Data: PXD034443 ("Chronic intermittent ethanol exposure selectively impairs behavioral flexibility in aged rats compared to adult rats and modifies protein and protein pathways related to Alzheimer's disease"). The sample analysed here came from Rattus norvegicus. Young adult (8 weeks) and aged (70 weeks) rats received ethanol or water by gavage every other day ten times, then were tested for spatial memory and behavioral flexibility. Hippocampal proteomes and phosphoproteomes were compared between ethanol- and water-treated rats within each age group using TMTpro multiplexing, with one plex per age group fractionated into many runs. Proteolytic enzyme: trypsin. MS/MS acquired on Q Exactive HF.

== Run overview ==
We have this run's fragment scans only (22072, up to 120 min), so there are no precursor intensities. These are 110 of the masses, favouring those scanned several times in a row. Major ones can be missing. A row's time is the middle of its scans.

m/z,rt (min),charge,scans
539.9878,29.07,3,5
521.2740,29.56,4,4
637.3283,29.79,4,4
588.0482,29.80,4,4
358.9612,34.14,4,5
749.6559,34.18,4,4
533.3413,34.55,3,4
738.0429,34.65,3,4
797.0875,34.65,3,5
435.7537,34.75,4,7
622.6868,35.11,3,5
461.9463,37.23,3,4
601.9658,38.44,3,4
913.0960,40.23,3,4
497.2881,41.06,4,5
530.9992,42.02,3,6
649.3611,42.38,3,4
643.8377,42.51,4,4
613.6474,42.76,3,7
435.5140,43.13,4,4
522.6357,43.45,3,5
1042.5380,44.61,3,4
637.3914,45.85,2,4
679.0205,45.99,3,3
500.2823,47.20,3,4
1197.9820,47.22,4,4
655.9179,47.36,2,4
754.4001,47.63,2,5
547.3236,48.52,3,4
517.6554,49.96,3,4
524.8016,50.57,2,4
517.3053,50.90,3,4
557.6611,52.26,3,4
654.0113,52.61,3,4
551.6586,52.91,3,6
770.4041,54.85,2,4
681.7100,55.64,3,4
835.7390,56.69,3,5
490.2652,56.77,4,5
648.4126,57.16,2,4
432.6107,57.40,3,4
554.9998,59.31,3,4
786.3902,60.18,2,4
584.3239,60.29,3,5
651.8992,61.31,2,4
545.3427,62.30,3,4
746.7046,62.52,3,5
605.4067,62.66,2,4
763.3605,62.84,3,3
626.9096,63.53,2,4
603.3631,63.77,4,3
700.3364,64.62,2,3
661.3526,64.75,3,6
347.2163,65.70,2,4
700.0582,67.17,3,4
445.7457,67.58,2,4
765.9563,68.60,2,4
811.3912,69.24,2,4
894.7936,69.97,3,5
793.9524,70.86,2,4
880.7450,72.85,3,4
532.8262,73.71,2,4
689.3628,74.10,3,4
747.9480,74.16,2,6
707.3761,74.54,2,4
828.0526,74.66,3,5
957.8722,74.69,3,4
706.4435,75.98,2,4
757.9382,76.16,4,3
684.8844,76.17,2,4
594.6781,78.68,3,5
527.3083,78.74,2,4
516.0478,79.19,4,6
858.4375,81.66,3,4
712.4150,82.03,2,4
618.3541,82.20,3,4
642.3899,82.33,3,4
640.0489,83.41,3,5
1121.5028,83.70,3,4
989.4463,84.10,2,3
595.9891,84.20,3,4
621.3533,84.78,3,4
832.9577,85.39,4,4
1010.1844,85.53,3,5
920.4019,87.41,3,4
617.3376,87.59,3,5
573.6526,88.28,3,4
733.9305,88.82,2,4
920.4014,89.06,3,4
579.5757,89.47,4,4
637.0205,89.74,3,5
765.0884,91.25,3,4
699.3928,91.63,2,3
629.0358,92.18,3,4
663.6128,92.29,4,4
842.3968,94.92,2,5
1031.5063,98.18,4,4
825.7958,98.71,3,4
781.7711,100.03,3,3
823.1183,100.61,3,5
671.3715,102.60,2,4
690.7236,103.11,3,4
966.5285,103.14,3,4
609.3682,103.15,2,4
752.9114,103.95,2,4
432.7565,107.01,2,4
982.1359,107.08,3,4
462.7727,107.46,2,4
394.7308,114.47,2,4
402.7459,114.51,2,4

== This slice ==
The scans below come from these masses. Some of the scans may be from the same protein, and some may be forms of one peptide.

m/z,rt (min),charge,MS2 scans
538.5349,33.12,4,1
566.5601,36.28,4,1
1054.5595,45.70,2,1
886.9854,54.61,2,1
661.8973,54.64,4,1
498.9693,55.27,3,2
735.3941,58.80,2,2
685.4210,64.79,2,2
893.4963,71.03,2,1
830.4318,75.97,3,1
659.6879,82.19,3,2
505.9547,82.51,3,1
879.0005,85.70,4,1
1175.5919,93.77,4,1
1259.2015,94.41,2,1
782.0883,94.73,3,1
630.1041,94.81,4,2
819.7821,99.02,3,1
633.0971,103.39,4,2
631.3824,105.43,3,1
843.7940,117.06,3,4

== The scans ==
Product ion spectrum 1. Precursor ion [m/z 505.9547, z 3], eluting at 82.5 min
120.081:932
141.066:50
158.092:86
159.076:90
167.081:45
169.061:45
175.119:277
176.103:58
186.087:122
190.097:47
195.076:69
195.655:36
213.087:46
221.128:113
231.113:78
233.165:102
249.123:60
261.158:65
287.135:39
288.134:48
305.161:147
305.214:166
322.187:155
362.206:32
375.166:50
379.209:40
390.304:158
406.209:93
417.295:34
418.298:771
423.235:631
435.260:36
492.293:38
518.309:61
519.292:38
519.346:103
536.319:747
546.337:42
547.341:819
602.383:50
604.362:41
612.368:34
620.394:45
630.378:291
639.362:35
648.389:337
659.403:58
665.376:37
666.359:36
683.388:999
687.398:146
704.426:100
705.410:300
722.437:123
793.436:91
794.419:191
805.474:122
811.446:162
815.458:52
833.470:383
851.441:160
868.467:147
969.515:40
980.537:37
Annotation: F immonium 120.081, internal TG-H2O 141.066, y1-NH3 158.092, internal TG 159.076, y1 175.119, internal GQ 186.087, internal TF-CO 221.128, internal TF-H2O 231.113, internal FL-CO 233.165, internal TF 249.123, internal FL 261.158, internal TGQ 287.135, y2-NH3 305.161, intact tag 305.214, y2 322.187, internal FLT 362.206, a1 390.304, y3-NH3 406.209, b1 418.298, y3 423.235, y4-H2O 518.309, y4-NH3 519.292, a2 519.346, y4 536.319, b2 547.341, a3 620.394, b3-H2O 630.378, b3 648.389, y5-H2O 665.376, y5-NH3 666.359, y5 683.388, b4-H2O 687.398, b4 705.410, y6-H2O 793.436, y6-NH3 794.419, a5 805.474, y6 811.446, b5-H2O 815.458, b5 833.470, y7-NH3 851.441, y7 868.467, y8 969.515, b6 980.537
Match: [+304.2071]-LETGQFLTFR, 0.99
Protein: Ubiquitin-like modifier activating enzyme 6 (Uba6, A0ABK0LTY5)

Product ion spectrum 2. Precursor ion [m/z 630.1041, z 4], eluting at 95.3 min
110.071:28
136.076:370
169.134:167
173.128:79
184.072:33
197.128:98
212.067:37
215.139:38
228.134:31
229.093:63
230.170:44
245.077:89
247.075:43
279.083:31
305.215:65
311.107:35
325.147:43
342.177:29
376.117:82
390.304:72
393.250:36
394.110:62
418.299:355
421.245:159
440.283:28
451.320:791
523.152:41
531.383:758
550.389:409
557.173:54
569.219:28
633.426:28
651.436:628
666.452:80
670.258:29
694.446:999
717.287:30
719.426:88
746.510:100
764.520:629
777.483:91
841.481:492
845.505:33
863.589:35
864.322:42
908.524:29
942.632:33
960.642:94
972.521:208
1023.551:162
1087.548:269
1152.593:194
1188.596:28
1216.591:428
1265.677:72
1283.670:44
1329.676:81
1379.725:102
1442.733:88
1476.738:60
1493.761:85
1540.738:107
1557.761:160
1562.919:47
Annotation: Y immonium 136.076, internal PV-CO 169.134, internal PV 197.128, internal LT 215.139, internal IN 228.134, internal NN 229.093, internal DE 245.077, internal MD 247.075, internal M[+15.9949]M 279.083, intact tag 305.215, internal YM[+15.9949] 311.107, internal INN 342.177, internal MDE 376.117, a1 390.304, internal M[+15.9949]MD 394.110, b1 418.299, y1 451.320, internal M[+15.9949]MDE 523.152, b2 531.383, y2 550.389, internal YM[+15.9949]MD 557.173, y3-H2O 633.426, y3 651.436, a3 666.452, b3 694.446, y4-H2O 746.510, y4 764.520, b4-CH4SO 777.483, b4 841.481, y5 863.589, b5-CH4SO 908.524, y6-H2O 942.632, y6 960.642, b5 972.521, b6-CH4SO 1023.551, b6 1087.548, b7-CH4SO 1152.593, a7 1188.596, b7 1216.591, b8-CH4SO 1265.677, b8 1329.676, b9-CH4SO 1379.725, b10-CH4SO 1493.761, b10-NH3 1540.738, b10 1557.761
Match: [+304.2071]-ILYM[+15.9949]MDEINNPVLTVK[+304.2071], 0.99
Protein: Cytochrome c oxidase subunit 2 (Mt-co2, P00406)

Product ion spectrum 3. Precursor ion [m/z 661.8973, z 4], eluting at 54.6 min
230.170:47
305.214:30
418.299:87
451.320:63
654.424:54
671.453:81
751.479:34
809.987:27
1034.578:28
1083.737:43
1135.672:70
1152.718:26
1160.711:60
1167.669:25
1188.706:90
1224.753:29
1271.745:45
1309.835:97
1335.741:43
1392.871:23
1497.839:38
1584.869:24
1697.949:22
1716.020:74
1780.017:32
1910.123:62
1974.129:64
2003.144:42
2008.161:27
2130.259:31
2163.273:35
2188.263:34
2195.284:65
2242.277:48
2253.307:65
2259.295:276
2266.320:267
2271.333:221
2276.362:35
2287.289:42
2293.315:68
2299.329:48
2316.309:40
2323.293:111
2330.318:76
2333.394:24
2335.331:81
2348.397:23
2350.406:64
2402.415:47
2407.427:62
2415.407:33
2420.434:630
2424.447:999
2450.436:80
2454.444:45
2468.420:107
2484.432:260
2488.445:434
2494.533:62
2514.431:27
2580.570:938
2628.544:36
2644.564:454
Annotation: intact tag 305.214, b1 418.299, y1 451.320, b3-NH3 654.424, b3 671.453, b4-NH3 751.479, y4 1083.737, a8 1160.711, b8 1188.706, b9-CH4SO 1271.745, y6 1309.835, b9 1335.741, y7-CH4SO 1392.871, b11-CH4SO 1497.839, b12-CH4SO 1584.869, b13-CH4SO 1697.949, y10-CH4SO 1716.020, y10 1780.017, y12-CH4SO 1910.123, y12 1974.129, b14-CH4SO 2130.259, y14-CH4SO 2163.273, precursor 2644.564
Match: [+304.2071]-LPRPPPPEM[+15.9949]PESLK[+304.2071]K[+304.2071], 0.90
Protein: Solute carrier family 25 member 3 (Slc25a3, P16036)

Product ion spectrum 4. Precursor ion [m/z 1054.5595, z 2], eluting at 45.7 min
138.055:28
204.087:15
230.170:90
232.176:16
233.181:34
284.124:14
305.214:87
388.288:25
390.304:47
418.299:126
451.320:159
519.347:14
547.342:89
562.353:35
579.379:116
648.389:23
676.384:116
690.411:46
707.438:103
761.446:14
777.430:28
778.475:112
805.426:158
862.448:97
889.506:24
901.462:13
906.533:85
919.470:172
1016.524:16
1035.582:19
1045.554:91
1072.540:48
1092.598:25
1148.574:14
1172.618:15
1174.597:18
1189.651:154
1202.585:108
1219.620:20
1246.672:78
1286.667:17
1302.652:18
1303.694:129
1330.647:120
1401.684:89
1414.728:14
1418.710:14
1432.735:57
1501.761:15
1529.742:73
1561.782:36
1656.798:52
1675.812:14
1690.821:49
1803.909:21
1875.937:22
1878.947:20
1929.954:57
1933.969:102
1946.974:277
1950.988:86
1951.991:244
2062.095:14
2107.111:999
Annotation: internal PGE 284.124, intact tag 305.214, a1 390.304, b1 418.299, y1 451.320, a2 519.347, b2 547.342, y2-NH3 562.353, y2 579.379, a3 648.389, b3 676.384, y3-NH3 690.411, y3 707.438, y4-NH3 761.446, a4 777.430, y4 778.475, b4 805.426, b5 862.448, y5-NH3 889.506, b6-H2O 901.462, y5 906.533, b6 919.470, b7 1016.524, y6 1035.582, precursor-H2O++ 1045.554, y7 1092.598, y8-NH3 1172.618, a9 1174.597, y8 1189.651, b9 1202.585, y9 1246.672, y10-NH3 1286.667, a10 1302.652, y10 1303.694, b10 1330.647, b11 1401.684, y11-H2O 1414.728, y11 1432.735, b12 1529.742, y12 1561.782, y13 1690.821
Match: [+304.2071]-LEEEGGPGEQAQQK[+304.2071], 0.99
Protein: Transcription elongation factor A like 5 (Tceal5, M0RDJ7)

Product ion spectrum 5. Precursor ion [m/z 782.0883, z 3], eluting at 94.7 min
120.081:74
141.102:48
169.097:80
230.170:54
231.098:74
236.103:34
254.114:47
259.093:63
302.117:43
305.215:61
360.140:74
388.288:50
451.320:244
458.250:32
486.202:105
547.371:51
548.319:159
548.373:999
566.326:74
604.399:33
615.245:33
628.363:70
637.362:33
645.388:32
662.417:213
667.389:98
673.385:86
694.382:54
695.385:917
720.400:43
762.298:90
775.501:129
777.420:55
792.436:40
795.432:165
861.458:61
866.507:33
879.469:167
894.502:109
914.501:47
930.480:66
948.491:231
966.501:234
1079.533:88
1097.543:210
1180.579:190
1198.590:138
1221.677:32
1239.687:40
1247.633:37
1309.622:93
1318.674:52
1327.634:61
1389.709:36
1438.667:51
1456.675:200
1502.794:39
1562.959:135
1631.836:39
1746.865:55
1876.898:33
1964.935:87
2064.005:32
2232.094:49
Annotation: F immonium 120.081, internal TE 231.098, internal EE 259.093, intact tag 305.215, internal TEE 360.140, y1 451.320, b2 548.319, y2 548.373, y3-NH3 645.388, y3 662.417, a3 667.389, b3 695.385, y4 775.501, b4 792.436, b5-H2O 861.458, b5 879.469, b6-H2O 948.491, b6 966.501, b7-H2O 1079.533, b7 1097.543, b8-H2O 1180.579, b8 1198.590, b9-H2O 1309.622, b9 1327.634, b10-H2O 1438.667, b10 1456.675, b14-NH3 1876.898
Match: [+304.2071]-GWFPSSMTEEILNPK[+304.2071], 0.99
Protein: Ephexin-1 (Ngef, Q5BKC9)

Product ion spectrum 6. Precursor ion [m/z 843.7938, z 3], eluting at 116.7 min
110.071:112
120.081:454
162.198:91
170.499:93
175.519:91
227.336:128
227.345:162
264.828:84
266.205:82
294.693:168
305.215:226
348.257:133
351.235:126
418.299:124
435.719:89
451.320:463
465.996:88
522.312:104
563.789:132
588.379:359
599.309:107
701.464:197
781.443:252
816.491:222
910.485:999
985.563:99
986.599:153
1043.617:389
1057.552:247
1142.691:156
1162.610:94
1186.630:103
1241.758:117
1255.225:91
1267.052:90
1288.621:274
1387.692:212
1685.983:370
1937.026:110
Annotation: H immonium 110.071, F immonium 120.081, y2++ 294.693, intact tag 305.215, y3++ 351.235, b1 418.299, y1 451.320, y7++ 522.312, y2 588.379, y3 701.464, b4 781.443, y4 816.491, b5 910.485, y6 986.599, y7 1043.617, b6 1057.552, y8 1142.691, y9 1241.758, b8 1288.621, b9 1387.692
Match: [+304.2071]-ISFEEFC[+57.0215]AVVGGLDIHK[+304.2071], 0.99
Protein: Calcineurin subunit B type 1 (Ppp3r1, P63100)

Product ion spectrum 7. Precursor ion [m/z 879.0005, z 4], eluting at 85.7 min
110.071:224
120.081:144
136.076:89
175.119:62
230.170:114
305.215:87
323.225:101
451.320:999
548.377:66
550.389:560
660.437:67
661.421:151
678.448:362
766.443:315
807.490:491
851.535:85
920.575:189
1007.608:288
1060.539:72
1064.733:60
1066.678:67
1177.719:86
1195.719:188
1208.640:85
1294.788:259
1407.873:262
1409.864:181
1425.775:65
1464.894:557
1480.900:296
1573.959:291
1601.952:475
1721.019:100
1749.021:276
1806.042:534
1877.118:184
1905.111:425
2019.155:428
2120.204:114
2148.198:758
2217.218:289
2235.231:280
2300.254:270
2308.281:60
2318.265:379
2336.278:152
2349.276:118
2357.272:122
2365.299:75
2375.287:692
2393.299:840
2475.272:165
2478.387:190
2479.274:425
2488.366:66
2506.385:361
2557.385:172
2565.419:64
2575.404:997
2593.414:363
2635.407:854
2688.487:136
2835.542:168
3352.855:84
Annotation: H immonium 110.071, F immonium 120.081, intact tag 305.215, y1 451.320, y2 550.389, y3-H2O 660.437, y3-NH3 661.421, y3 678.448, y4 807.490, y5 920.575, y6 1007.608, b4 1066.678, y8 1177.719, b5 1195.719, b6 1294.788, b7 1407.873, b8 1464.894, a9 1573.959, b9 1601.952, a10 1721.019, b10 1749.021, b11 1806.042, a12 1877.118, b12 1905.111, b13 2019.155, a14 2120.204, b14 2148.198, b15-H2O 2217.218, b15 2235.231, y19-H2O 2300.254, a16 2308.281, y19 2318.265, b16 2336.278, a17 2365.299, b17-H2O 2375.287, b17 2393.299, a18 2478.387, b18-H2O 2488.366, b18 2506.385, a19 2565.419, b19-H2O 2575.404, b19 2593.414, b20-H2O 2688.487, b21 2835.542
Match: [+304.2071]-K[+304.2071]TVEEVLGHFGVNESTGLSLEQVK[+304.2071], 0.99
Protein: Sarcoplasmic/endoplasmic reticulum calcium ATPase 2 (Atp2a2, P11507)

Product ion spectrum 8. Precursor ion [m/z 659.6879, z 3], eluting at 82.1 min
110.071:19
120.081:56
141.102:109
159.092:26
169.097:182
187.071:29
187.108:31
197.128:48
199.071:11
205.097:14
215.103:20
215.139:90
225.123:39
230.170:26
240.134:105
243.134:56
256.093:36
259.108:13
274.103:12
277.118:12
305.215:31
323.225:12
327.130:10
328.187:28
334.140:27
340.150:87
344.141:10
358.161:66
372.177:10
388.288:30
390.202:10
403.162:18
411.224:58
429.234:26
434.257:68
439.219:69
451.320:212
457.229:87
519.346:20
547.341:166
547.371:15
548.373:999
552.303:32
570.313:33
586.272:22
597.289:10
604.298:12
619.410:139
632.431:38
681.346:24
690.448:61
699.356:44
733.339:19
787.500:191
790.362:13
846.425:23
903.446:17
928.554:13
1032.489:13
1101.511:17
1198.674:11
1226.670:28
Annotation: F immonium 120.081, internal AP-CO 141.102, internal AP 169.097, internal GE 187.071, internal DV-CO 187.108, internal FG 205.097, internal DV 215.103, a2 215.139, b2-H2O 225.123, internal APA 240.134, b2 243.134, internal GES-H2O 256.093, internal EF-H2O 259.108, internal GES 274.103, internal EF 277.118, intact tag 305.215, internal IDV 328.187, internal EFG 334.140, b3-H2O 340.150, b3 358.161, internal LEF 390.202, a4 429.234, b4-H2O 439.219, y1 451.320, b4 457.229, y2 548.373, b5-H2O 552.303, b5 570.313, y3 619.410, b6-H2O 681.346, y4 690.448, b6 699.356, y5 787.500, b7 846.425, b8 903.446, b9 1032.489, b10-H2O 1101.511
Match: EIDVLEFGESAPAAPK[+304.2071], 0.99
Protein: Paralemmin-1 (Palm, Q920Q0)

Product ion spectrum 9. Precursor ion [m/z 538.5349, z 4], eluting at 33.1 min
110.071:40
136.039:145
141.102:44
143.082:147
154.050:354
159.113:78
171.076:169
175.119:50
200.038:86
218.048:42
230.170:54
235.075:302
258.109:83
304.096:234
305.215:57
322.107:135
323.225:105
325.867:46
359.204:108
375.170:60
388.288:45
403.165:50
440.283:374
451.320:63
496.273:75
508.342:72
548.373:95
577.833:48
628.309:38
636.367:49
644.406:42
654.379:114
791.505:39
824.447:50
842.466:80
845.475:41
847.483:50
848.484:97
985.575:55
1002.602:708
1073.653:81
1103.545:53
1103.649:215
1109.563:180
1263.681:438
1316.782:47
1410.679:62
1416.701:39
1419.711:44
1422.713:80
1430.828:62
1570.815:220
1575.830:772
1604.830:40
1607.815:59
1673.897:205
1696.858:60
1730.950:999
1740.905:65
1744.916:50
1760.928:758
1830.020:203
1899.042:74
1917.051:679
Annotation: y1 175.119, intact tag 305.215, y3 359.204, y4 791.505, b5-CH4SO 824.447, y6-NH3 985.575, y6 1002.602, y7 1103.649, y8 1263.681
Match: [+304.2071]-SM[+15.9949]SVYC[+57.0215]TPNK[+304.2071]PSR, 0.99
Protein: Sarcoplasmic/endoplasmic reticulum calcium ATPase 2 (Atp2a2, P11507)

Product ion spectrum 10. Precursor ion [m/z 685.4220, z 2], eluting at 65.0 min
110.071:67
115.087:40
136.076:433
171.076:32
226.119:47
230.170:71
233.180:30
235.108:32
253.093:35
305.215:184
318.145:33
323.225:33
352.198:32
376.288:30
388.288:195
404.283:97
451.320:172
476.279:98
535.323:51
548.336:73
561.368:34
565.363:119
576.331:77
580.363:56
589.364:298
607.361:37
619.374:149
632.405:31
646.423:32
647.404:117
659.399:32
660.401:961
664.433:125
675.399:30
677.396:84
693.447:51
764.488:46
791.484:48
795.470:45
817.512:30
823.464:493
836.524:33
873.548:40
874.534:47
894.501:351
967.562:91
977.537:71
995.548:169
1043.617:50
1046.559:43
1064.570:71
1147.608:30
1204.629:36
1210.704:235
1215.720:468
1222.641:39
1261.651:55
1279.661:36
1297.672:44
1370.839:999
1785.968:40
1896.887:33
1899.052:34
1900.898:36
Annotation: intact tag 305.215, a1 376.288, b1 404.283, y1 451.320, b2 535.323, y2 580.363, b4 677.396, y3 693.447, y4 764.488, y5-H2O 817.512
Match: [+304.2071]-VMAAIEK[+304.2071], 0.90
Protein: B-cell CLL/lymphoma 7 protein family member A (Bcl7a, A0A0G2K1R2)

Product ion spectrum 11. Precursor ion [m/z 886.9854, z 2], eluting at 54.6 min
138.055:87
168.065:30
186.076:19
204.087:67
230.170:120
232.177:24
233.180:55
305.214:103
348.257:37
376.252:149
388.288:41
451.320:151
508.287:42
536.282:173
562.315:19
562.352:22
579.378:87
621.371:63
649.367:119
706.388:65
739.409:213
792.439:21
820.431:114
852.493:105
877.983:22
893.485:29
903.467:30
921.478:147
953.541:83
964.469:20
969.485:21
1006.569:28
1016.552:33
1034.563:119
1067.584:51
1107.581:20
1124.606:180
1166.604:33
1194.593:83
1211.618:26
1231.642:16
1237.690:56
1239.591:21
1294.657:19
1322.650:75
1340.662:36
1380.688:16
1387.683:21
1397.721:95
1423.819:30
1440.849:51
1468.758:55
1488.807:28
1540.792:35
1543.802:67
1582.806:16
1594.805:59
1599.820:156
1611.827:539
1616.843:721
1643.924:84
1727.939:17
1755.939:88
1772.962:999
Annotation: intact tag 305.214, a1 348.257, b1 376.252, y1 451.320, a2 508.287, b2 536.282, y2-NH3 562.352, y2 579.378, a3 621.371, b3 649.367, b4 706.388, y3 739.409, a5 792.439, b5 820.431, y4 852.493, precursor-H2O++ 877.983, a6 893.485, b6-H2O 903.467, b6 921.478, y5 953.541, a7 1006.569, b7-H2O 1016.552, b7 1034.563, y6 1067.584, y7-NH3 1107.581, y7 1124.606, a8 1166.604, b8 1194.593, y8 1237.690, a9 1294.657, b9 1322.650, y9-NH3 1380.688, y9 1397.721, precursor 1772.962
Match: [+304.2071]-AC[+57.0215]IGNTLC[+57.0215]QK[+304.2071], 0.99
Protein: Ubiquitin-like modifier activating enzyme 6 (Uba6, A0ABK0LTY5)

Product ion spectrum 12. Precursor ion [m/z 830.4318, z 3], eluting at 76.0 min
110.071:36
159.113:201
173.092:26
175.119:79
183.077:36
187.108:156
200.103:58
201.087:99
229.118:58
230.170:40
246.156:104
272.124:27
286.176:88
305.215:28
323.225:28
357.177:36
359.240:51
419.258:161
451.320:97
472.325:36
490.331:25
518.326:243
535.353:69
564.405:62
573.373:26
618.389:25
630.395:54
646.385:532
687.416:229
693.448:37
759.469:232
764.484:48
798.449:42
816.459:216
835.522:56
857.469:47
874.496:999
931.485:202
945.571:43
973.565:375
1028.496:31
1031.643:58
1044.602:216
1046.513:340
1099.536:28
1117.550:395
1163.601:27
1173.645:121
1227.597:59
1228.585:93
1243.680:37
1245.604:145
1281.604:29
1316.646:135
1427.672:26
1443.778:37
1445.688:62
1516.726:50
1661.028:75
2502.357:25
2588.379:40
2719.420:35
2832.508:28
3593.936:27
Annotation: internal AE-CO 173.092, y1 175.119, internal AE-H2O 183.077, internal AQ 200.103, internal AE 201.087, internal LD 229.118, y2 246.156, internal AEA 272.124, intact tag 305.215, internal QLD 357.177, y3 359.240, b1 419.258, y4 472.325, a2 490.331, b2 518.326, y5 573.373, a3 618.389, y6 630.395, b3 646.385, y7 687.416, b4 759.469, y8-H2O 798.449, y8 816.459, b5-NH3 857.469, b5 874.496, y9 931.485, a6 945.571, b6 973.565, y10-H2O 1028.496, b7 1044.602, y10 1046.513, y11-H2O 1099.536, y11 1117.550, b8 1173.645, y12-H2O 1227.597, y12-NH3 1228.585, y12 1245.604, y13 1316.646, y14-H2O 1427.672, b11 1443.778, y14 1445.688, y15 1516.726
Match: [+304.2071]-NVQLDVAEAQADDEGGTLIAR, 0.99
Protein: Zinc finger FYVE domain-containing protein 1 (Zfyve1, D4A3T4)

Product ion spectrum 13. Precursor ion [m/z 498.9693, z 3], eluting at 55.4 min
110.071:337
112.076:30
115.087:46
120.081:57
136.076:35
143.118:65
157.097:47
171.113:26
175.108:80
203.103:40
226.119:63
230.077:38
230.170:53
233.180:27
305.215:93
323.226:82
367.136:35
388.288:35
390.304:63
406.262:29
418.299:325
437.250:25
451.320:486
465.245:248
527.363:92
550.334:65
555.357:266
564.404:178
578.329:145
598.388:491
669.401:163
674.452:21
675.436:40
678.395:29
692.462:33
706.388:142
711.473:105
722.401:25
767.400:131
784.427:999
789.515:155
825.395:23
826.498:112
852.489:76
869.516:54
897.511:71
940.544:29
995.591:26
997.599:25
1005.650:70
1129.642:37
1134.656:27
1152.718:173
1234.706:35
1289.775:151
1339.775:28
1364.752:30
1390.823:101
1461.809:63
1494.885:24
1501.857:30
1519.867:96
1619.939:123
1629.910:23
Annotation: H immonium 110.071, F immonium 120.081, internal ND 230.077, intact tag 305.215, internal HND 367.136, a1 390.304, b1 418.299, y1 451.320, a2 527.363, b2 555.357, y2 598.388, b3 669.401, y3 711.473, b4-NH3 767.400, b4 784.427, y4 826.498, a5 869.516, b5 897.511, y5 940.544, precursor 1494.885
Match: [+304.2071]-LHNDLFK[+304.2071], 0.99
Protein: Zinc finger FYVE domain-containing protein 1 (Zfyve1, D4A3T4)

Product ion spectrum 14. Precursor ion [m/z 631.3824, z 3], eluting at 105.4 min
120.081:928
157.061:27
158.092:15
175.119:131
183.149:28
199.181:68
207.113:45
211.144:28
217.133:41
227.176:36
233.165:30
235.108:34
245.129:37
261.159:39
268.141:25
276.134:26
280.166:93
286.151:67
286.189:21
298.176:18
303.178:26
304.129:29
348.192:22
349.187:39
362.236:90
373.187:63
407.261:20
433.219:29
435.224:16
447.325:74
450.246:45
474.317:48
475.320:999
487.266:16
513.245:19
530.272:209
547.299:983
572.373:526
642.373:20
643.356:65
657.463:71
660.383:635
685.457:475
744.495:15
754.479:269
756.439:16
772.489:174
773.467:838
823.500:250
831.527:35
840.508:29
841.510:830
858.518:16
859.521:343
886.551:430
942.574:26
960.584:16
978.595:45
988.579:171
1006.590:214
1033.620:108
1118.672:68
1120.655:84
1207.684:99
Annotation: F immonium 120.081, y1-NH3 158.092, y1 175.119, internal LP-CO 183.149, internal LI-CO 199.181, internal SF-CO 207.113, internal LP 211.144, internal PF-CO 217.133, internal LI 227.176, internal FL-CO 233.165, internal SF 235.108, internal PF 245.129, internal FL 261.159, internal FQ 276.134, internal PLS-H2O 280.166, y2-NH3 286.151, internal PLS 298.176, y2 303.178, internal SFL 348.192, b1 362.236, internal PFQ 373.187, y3-NH3 433.219, internal LSSF 435.224, a2 447.325, y3 450.246, b2 475.320, y4-NH3 530.272, y4 547.299, b3 572.373, y5-NH3 643.356, a4 657.463, y5 660.383, b4 685.457, a5 744.495, b5-H2O 754.479, y6-NH3 756.439, b5 772.489, y6 773.467, a6 831.527, b6-H2O 841.510, b6 859.521, y7 886.551, a7 978.595, b7-H2O 988.579, b7 1006.590, y8 1033.620, y9 1120.655, y10 1207.684
Match: [+304.2071]-GLPLSSFLILPFQR, 0.99
Protein: Ephexin-1 (Ngef, Q5BKC9)

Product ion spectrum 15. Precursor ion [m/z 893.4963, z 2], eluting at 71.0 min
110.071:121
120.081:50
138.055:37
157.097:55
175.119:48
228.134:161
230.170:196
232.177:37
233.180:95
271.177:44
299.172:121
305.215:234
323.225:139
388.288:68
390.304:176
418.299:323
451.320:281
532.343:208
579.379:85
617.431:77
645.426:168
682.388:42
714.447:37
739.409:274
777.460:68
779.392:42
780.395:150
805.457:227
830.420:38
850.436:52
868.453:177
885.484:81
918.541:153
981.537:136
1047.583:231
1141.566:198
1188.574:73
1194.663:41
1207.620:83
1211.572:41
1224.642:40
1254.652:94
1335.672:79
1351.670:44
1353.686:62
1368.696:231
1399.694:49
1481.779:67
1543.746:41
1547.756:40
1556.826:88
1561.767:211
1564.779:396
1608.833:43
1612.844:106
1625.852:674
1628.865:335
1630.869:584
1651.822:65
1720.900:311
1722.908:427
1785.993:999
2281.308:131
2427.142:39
Annotation: intact tag 305.215, a1 390.304, b1 418.299, y1 451.320, b2 532.343, y2 579.379, a3 617.431, b3 645.426, y3 739.409, a4 777.460, b4 805.457, y4-H2O 850.436, y4 868.453, b5 918.541, y5 981.537, b6 1047.583, y6 1141.566, b7 1207.620, y7 1254.652, b8 1335.672, y8-NH3 1351.670, y8 1368.696, precursor 1785.993
Match: [+304.2071]-INLC[+57.0215]LEC[+57.0215]QK[+304.2071], 0.99
Protein: Zinc finger FYVE domain-containing protein 1 (Zfyve1, D4A3T4)

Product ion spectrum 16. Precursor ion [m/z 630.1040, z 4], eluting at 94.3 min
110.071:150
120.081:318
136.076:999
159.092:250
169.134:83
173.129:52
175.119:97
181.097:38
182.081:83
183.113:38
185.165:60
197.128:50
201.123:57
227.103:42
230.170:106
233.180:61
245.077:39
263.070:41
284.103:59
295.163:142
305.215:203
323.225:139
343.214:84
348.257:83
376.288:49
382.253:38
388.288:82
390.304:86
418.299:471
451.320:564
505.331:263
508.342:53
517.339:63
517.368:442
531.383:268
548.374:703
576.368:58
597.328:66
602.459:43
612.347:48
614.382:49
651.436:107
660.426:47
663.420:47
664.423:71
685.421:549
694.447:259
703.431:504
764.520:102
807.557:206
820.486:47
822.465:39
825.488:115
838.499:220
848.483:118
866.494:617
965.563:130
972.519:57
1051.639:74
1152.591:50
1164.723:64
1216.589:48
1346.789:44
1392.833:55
Same precursor as scan 2. A modification may sit on another residue here, which would move the fragments between the two sites. The peaks in common include scan 2's b1, b2, b3, b5, b7, y1, y3 and y4.
Annotation: Y immonium 136.076, intact tag 305.215, a1 390.304, b1 418.299, y1 451.320, b2 531.383, y3 651.436, b3 694.447, y4 764.520, b4 825.488, b5 972.519, b7-CH4SO 1152.591, b7 1216.589
Match: [+304.2071]-ILYMM[+15.9949]DEINNPVLTVK[+304.2071], 0.95
Protein: Cytochrome c oxidase subunit 2 (Mt-co2, P00406)

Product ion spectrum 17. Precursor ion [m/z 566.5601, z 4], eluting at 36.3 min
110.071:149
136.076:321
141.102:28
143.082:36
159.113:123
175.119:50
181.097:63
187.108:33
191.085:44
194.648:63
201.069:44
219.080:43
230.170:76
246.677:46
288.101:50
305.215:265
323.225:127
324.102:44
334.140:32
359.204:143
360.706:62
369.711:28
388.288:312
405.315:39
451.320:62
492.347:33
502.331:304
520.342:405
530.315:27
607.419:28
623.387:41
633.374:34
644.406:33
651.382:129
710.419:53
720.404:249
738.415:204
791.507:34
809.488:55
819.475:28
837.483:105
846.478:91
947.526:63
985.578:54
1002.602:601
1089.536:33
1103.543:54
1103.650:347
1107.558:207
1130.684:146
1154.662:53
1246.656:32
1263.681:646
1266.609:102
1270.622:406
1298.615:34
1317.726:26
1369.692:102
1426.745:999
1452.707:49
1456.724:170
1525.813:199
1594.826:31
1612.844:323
Relative to scan 9, this peptide measures about 112.10 Da heavier. Shared peaks include scan 9's y1, y3, y4, y6, y7 and y8.
Annotation: Y immonium 136.076, internal SV-CO 159.113, y1 175.119, internal SV 187.108, internal SM-CO 191.085, internal SM-H2O 201.069, internal SM 219.080, intact tag 305.215, internal YC[+57.0215] 324.102, y3 359.204, b4-H2O++ 360.706, b4++ 369.711, a1 405.315, a2 492.347, b2-H2O 502.331, b2 520.342, a3 623.387, b3-H2O 633.374, internal PNK[+304.2071] 644.406, b3 651.382, a4 710.419, b4-H2O 720.404, b4 738.415, y4 791.507, a5 809.488, b5-H2O 819.475, b5 837.483, y6-NH3 985.578, y6 1002.602, y7 1103.650, y8-NH3 1246.656, y8 1263.681, y9 1426.745, y10 1525.813, y11-H2O 1594.826, y11 1612.844
Match: K[+304.2071]SMSVYC[+57.0215]TPNK[+304.2071]PSR, 0.65; alternatively [+304.2071]-KSMSVYC[+57.0215]TPNK[+304.2071]PSR, 0.35
Too few site-determining ions to place the modification firmly.
Protein: Sarcoplasmic/endoplasmic reticulum calcium ATPase 2 (Atp2a2, P11507)

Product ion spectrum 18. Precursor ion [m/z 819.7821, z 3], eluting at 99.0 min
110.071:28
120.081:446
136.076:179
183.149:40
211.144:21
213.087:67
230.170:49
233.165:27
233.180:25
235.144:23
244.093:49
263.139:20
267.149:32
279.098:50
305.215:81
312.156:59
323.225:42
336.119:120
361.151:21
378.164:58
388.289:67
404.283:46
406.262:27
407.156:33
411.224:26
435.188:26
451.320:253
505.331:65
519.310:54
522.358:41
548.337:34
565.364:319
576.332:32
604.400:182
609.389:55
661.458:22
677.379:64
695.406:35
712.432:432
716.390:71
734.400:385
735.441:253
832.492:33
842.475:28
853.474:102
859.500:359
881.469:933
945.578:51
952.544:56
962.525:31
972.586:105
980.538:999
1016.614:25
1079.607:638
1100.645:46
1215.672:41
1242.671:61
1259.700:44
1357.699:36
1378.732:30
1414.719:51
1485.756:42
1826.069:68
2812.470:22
Annotation: F immonium 120.081, Y immonium 136.076, internal VY-CO 235.144, internal DGA 244.093, internal VY 263.139, internal YD 279.098, intact tag 305.215, internal YDG 336.119, internal VYD 378.164, b1 404.283, internal YDGA 407.156, internal VYDG 435.188, y1 451.320, b2 519.310, a3 548.337, y2 565.364, b3 576.332, b4 677.379, y3-NH3 695.406, y3 712.432, b5-H2O 716.390, b5 734.400, y4-NH3 842.475, y12-H2O++ 853.474, y4 859.500, b6 881.469, a7 952.544, b7-H2O 962.525, y5 972.586, b7 980.538, b8 1079.607, y7 1100.645, y8 1215.672, b9 1242.671, b10 1357.699, y9 1378.732, b11 1414.719, b12 1485.756
Match: [+304.2071]-VDGTGFVVYDGALFFNK[+304.2071], 0.99
Protein: Adhesion G protein-coupled receptor L3 (Adgrl3, Q9Z173)

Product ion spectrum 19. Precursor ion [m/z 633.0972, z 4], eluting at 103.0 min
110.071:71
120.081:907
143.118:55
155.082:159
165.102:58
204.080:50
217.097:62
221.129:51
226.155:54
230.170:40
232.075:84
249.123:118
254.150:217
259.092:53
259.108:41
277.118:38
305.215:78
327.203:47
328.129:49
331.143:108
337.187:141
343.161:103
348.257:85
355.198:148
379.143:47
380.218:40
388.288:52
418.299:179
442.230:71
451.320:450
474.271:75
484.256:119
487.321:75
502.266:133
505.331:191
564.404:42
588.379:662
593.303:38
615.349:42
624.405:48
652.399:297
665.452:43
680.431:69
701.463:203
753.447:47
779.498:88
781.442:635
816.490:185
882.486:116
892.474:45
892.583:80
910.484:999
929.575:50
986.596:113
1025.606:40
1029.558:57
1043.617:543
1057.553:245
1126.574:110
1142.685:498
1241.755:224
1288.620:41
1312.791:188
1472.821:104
The same neutral mass as scan 6, in a different charge state, but 14 min earlier. Shared peaks include scan 6's y1, y2, y3, y4, y6, y7, y8 and y9.
Annotation: H immonium 110.071, F immonium 120.081, internal C[+57.0215]A-CO 204.080, internal C[+57.0215]A 232.075, internal FE-CO 249.123, internal EE 259.092, internal FE-H2O 259.108, internal FE 277.118, intact tag 305.215, internal AVVG 327.203, internal C[+57.0215]AV 331.143, internal GGLD 343.161, internal FC[+57.0215]A 379.143, b1 418.299, y1 451.320, b2-H2O 487.321, b2 505.331, y2 588.379, a3 624.405, b3 652.399, y3 701.463, a4 753.447, b4 781.442, y4 816.490, a5 882.486, b5-H2O 892.474, b5 910.484, y5 929.575, y6 986.596, y7-H2O 1025.606, a6 1029.558, y7 1043.617, b6 1057.553, y8 1142.685, y9 1241.755, b8 1288.620, y10 1312.791, y11 1472.821
Match: [+304.2071]-ISFEEFC[+57.0215]AVVGGLDIHK[+304.2071], 0.99
Protein: Calcineurin subunit B type 1 (Ppp3r1, P63100)

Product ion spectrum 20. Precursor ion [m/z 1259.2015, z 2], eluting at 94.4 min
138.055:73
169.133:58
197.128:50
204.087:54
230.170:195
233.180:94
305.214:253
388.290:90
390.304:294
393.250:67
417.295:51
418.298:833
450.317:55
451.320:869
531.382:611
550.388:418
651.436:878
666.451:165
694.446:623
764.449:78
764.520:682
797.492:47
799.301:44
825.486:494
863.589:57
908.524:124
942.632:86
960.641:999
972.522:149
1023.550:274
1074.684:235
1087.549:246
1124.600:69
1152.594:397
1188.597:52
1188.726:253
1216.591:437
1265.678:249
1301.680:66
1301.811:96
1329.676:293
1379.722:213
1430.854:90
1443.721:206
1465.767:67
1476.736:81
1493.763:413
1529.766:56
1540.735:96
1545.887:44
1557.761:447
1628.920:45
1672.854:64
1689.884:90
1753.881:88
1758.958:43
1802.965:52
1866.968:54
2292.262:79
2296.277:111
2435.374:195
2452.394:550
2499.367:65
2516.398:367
The same neutral mass as scan 2, in a different charge state. A modification may sit on another residue here, which would move the fragments between the two sites. Shared peaks include that scan's b8, b10, y1, y2, y3, y4, y5 and y6.
Annotation: internal PV-CO 169.133, internal PV 197.128, intact tag 305.214, a1 390.304, b1 418.298, y1 451.320, b2 531.382, y2 550.388, y3 651.436, a3 666.451, b3 694.446, y4 764.520, a4 797.492, b4 825.486, y5 863.589, b5-CH4SO 908.524, y6-H2O 942.632, y6 960.641, b5 972.522, b6-CH4SO 1023.550, y7 1074.684, b6 1087.549, b7-CH4SO 1152.594, a7 1188.597, y8 1188.726, b7 1216.591, b8-CH4SO 1265.678, a8 1301.680, y9 1301.811, b8 1329.676, b9-CH4SO 1379.722, y10 1430.854, b9 1443.721, b10-CH4SO 1493.763, a10 1529.766, b10-NH3 1540.735, y11 1545.887, b10 1557.761, y12-CH4SO 1628.920, b12-CH4SO 1689.884, b12 1753.881, b13-CH4SO 1802.965, b13 1866.968
Match: [+304.2071]-ILYMM[+15.9949]DEINNPVLTVK[+304.2071], 0.98
Protein: Cytochrome c oxidase subunit 2 (Mt-co2, P00406)

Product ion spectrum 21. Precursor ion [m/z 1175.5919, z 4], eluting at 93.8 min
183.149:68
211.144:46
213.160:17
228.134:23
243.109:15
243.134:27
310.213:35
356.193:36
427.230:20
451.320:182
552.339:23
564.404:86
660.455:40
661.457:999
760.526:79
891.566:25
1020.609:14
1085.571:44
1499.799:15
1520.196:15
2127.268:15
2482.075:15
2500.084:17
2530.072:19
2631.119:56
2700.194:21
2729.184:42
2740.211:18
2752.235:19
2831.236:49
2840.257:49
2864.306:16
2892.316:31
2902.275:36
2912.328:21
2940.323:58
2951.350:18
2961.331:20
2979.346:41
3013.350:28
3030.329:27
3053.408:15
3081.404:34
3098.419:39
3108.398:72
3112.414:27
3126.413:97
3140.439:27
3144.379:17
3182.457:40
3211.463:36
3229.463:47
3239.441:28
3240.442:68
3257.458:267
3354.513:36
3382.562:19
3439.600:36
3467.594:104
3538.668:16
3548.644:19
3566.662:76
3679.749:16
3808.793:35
Annotation: internal PI-CO 183.149, internal PI 211.144, internal IV 213.160, b2 228.134, internal NQ 243.109, internal EI 243.134, internal PIV 310.213, b3 356.193, b4 427.230, y1 451.320, internal PIVLE 552.339, y2 564.404, y3 661.457, y4 760.526, y5 891.566, y6 1020.609, b10 1085.571, b14 1499.799, a26 2864.306, b26 2892.316, a27 2951.350, b27-H2O 2961.331, b27 2979.346, a28 3098.419, b28-H2O 3108.398, b28 3126.413, a29 3229.463, b29-H2O 3239.441, b29-NH3 3240.442, b29 3257.458, b30 3354.513, a31 3439.600, b31 3467.594, a32 3538.668, b32-H2O 3548.644, b32 3566.662, b33 3679.749, b34 3808.793
Match: LNQATVTSNRPGLFYGQC[+57.0215]SEIC[+57.0215]GSNHSFMPIVLEMVPLK[+304.2071], 0.90
Protein: Cytochrome c oxidase subunit 2 (Mt-co2, P00406)

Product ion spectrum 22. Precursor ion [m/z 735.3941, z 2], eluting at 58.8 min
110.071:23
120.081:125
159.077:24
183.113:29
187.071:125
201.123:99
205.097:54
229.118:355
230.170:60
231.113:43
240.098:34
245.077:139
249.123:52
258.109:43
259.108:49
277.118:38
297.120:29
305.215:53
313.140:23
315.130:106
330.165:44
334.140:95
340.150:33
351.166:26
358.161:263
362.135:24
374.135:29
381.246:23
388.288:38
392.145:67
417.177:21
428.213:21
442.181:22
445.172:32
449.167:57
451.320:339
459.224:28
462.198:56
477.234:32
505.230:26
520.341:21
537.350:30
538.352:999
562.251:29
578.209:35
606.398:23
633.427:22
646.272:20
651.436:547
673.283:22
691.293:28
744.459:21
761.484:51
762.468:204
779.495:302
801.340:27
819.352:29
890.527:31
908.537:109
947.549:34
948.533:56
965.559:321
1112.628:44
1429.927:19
Annotation: F immonium 120.081, internal GE-CO 159.077, internal GE 187.071, a2 201.123, internal FG 205.097, b2 229.118, internal EQ-H2O 240.098, internal DE 245.077, internal EF-CO 249.123, internal EQ 258.109, internal EF-H2O 259.108, internal EF 277.118, internal GEQ-H2O 297.120, intact tag 305.215, internal GEQ 315.130, a3 330.165, internal EFG 334.140, b3-H2O 340.150, b3 358.161, internal DEF-H2O 374.135, internal DEF 392.145, internal GEQL 428.213, internal DEFG 449.167, y1 451.320, internal FGEQ 462.198, a4 477.234, b4 505.230, y2-H2O 520.341, y2 538.352, b5 562.251, y3-H2O 633.427, y3 651.436, b6-H2O 673.283, b6 691.293, y4-H2O 761.484, y4-NH3 762.468, y4 779.495, b7-H2O 801.340, b7 819.352, y5-H2O 890.527, y5 908.537, y6-H2O 947.549, y6-NH3 948.533, y6 965.559, y7 1112.628
Match: LDEFGEQLSK[+304.2071], 0.99
Protein: Sarcoplasmic/endoplasmic reticulum calcium ATPase 2 (Atp2a2, P11507) (or a close relative)

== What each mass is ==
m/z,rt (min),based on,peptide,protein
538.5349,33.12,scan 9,[+304.2071]-SM[+15.9949]SVYC[+57.0215]TPNK[+304.2071]PSR,Atp2a2
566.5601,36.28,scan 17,K[+304.2071]SMSVYC[+57.0215]TPNK[+304.2071]PSR (site uncertain),Atp2a2
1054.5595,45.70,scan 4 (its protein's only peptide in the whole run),[+304.2071]-LEEEGGPGEQAQQK[+304.2071],Tceal5 (rests on one peptide)
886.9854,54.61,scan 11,[+304.2071]-AC[+57.0215]IGNTLC[+57.0215]QK[+304.2071],Uba6
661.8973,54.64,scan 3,[+304.2071]-LPRPPPPEM[+15.9949]PESLK[+304.2071]K[+304.2071],Slc25a3
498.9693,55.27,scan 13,[+304.2071]-LHNDLFK[+304.2071],Zfyve1
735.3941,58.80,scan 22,LDEFGEQLSK[+304.2071],Atp2a2 (or a close relative)
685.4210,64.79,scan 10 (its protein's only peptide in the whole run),[+304.2071]-VMAAIEK[+304.2071],Bcl7a (rests on one peptide)
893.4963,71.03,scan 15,[+304.2071]-INLC[+57.0215]LEC[+57.0215]QK[+304.2071],Zfyve1
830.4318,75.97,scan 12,[+304.2071]-NVQLDVAEAQADDEGGTLIAR,Zfyve1
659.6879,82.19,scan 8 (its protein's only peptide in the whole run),EIDVLEFGESAPAAPK[+304.2071],Palm (rests on one peptide)
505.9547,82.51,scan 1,[+304.2071]-LETGQFLTFR,Uba6
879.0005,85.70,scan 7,[+304.2071]-K[+304.2071]TVEEVLGHFGVNESTGLSLEQVK[+304.2071],Atp2a2
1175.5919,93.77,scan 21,LNQATVTSNRPGLFYGQC[+57.0215]SEIC[+57.0215]GSNHSFMPIVLEMVPLK[+304.2071],Mt-co2
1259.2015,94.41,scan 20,[+304.2071]-ILYMM[+15.9949]DEINNPVLTVK[+304.2071],Mt-co2
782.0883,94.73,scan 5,[+304.2071]-GWFPSSMTEEILNPK[+304.2071],Ngef
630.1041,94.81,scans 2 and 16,[+304.2071]-ILYM[+15.9949]MDEINNPVLTVK[+304.2071],Mt-co2
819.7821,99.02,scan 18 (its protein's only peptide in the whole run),[+304.2071]-VDGTGFVVYDGALFFNK[+304.2071],Adgrl3 (rests on one peptide)
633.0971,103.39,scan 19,[+304.2071]-ISFEEFC[+57.0215]AVVGGLDIHK[+304.2071],Ppp3r1
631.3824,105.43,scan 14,[+304.2071]-GLPLSSFLILPFQR,Ngef
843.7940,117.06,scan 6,[+304.2071]-ISFEEFC[+57.0215]AVVGGLDIHK[+304.2071],Ppp3r1

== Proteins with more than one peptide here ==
- Scans 1 and 11: 2 peptides of Ubiquitin-like modifier activating enzyme 6 (Uba6, A0ABK0LTY5). These scans cover residues 503-512 and 712-721 of its 1317 residues.
- Scans 2, 16, 20 and 21: 2 peptides of Cytochrome c oxidase subunit 2 (Mt-co2, P00406). These scans cover residues 83-98 and 179-217 of its 227 residues.
- Scans 5 and 14: 2 peptides of Ephexin-1 (Ngef, Q5BKC9). These scans cover residues 393-406 and 652-666 of its 701 residues.
- Scans 7, 9, 17 and 22: 4 peptides of Sarcoplasmic/endoplasmic reticulum calcium ATPase 2 (Atp2a2, P11507). These scans cover residues 7-30, 253-262 and 492-505 of its 1043 residues. 1 of the peptides could also come from a close relative.
- Scans 12, 13 and 15: 3 peptides of Zinc finger FYVE domain-containing protein 1 (Zfyve1, D4A3T4). These scans cover residues 97-105, 272-278 and 659-679 of its 777 residues.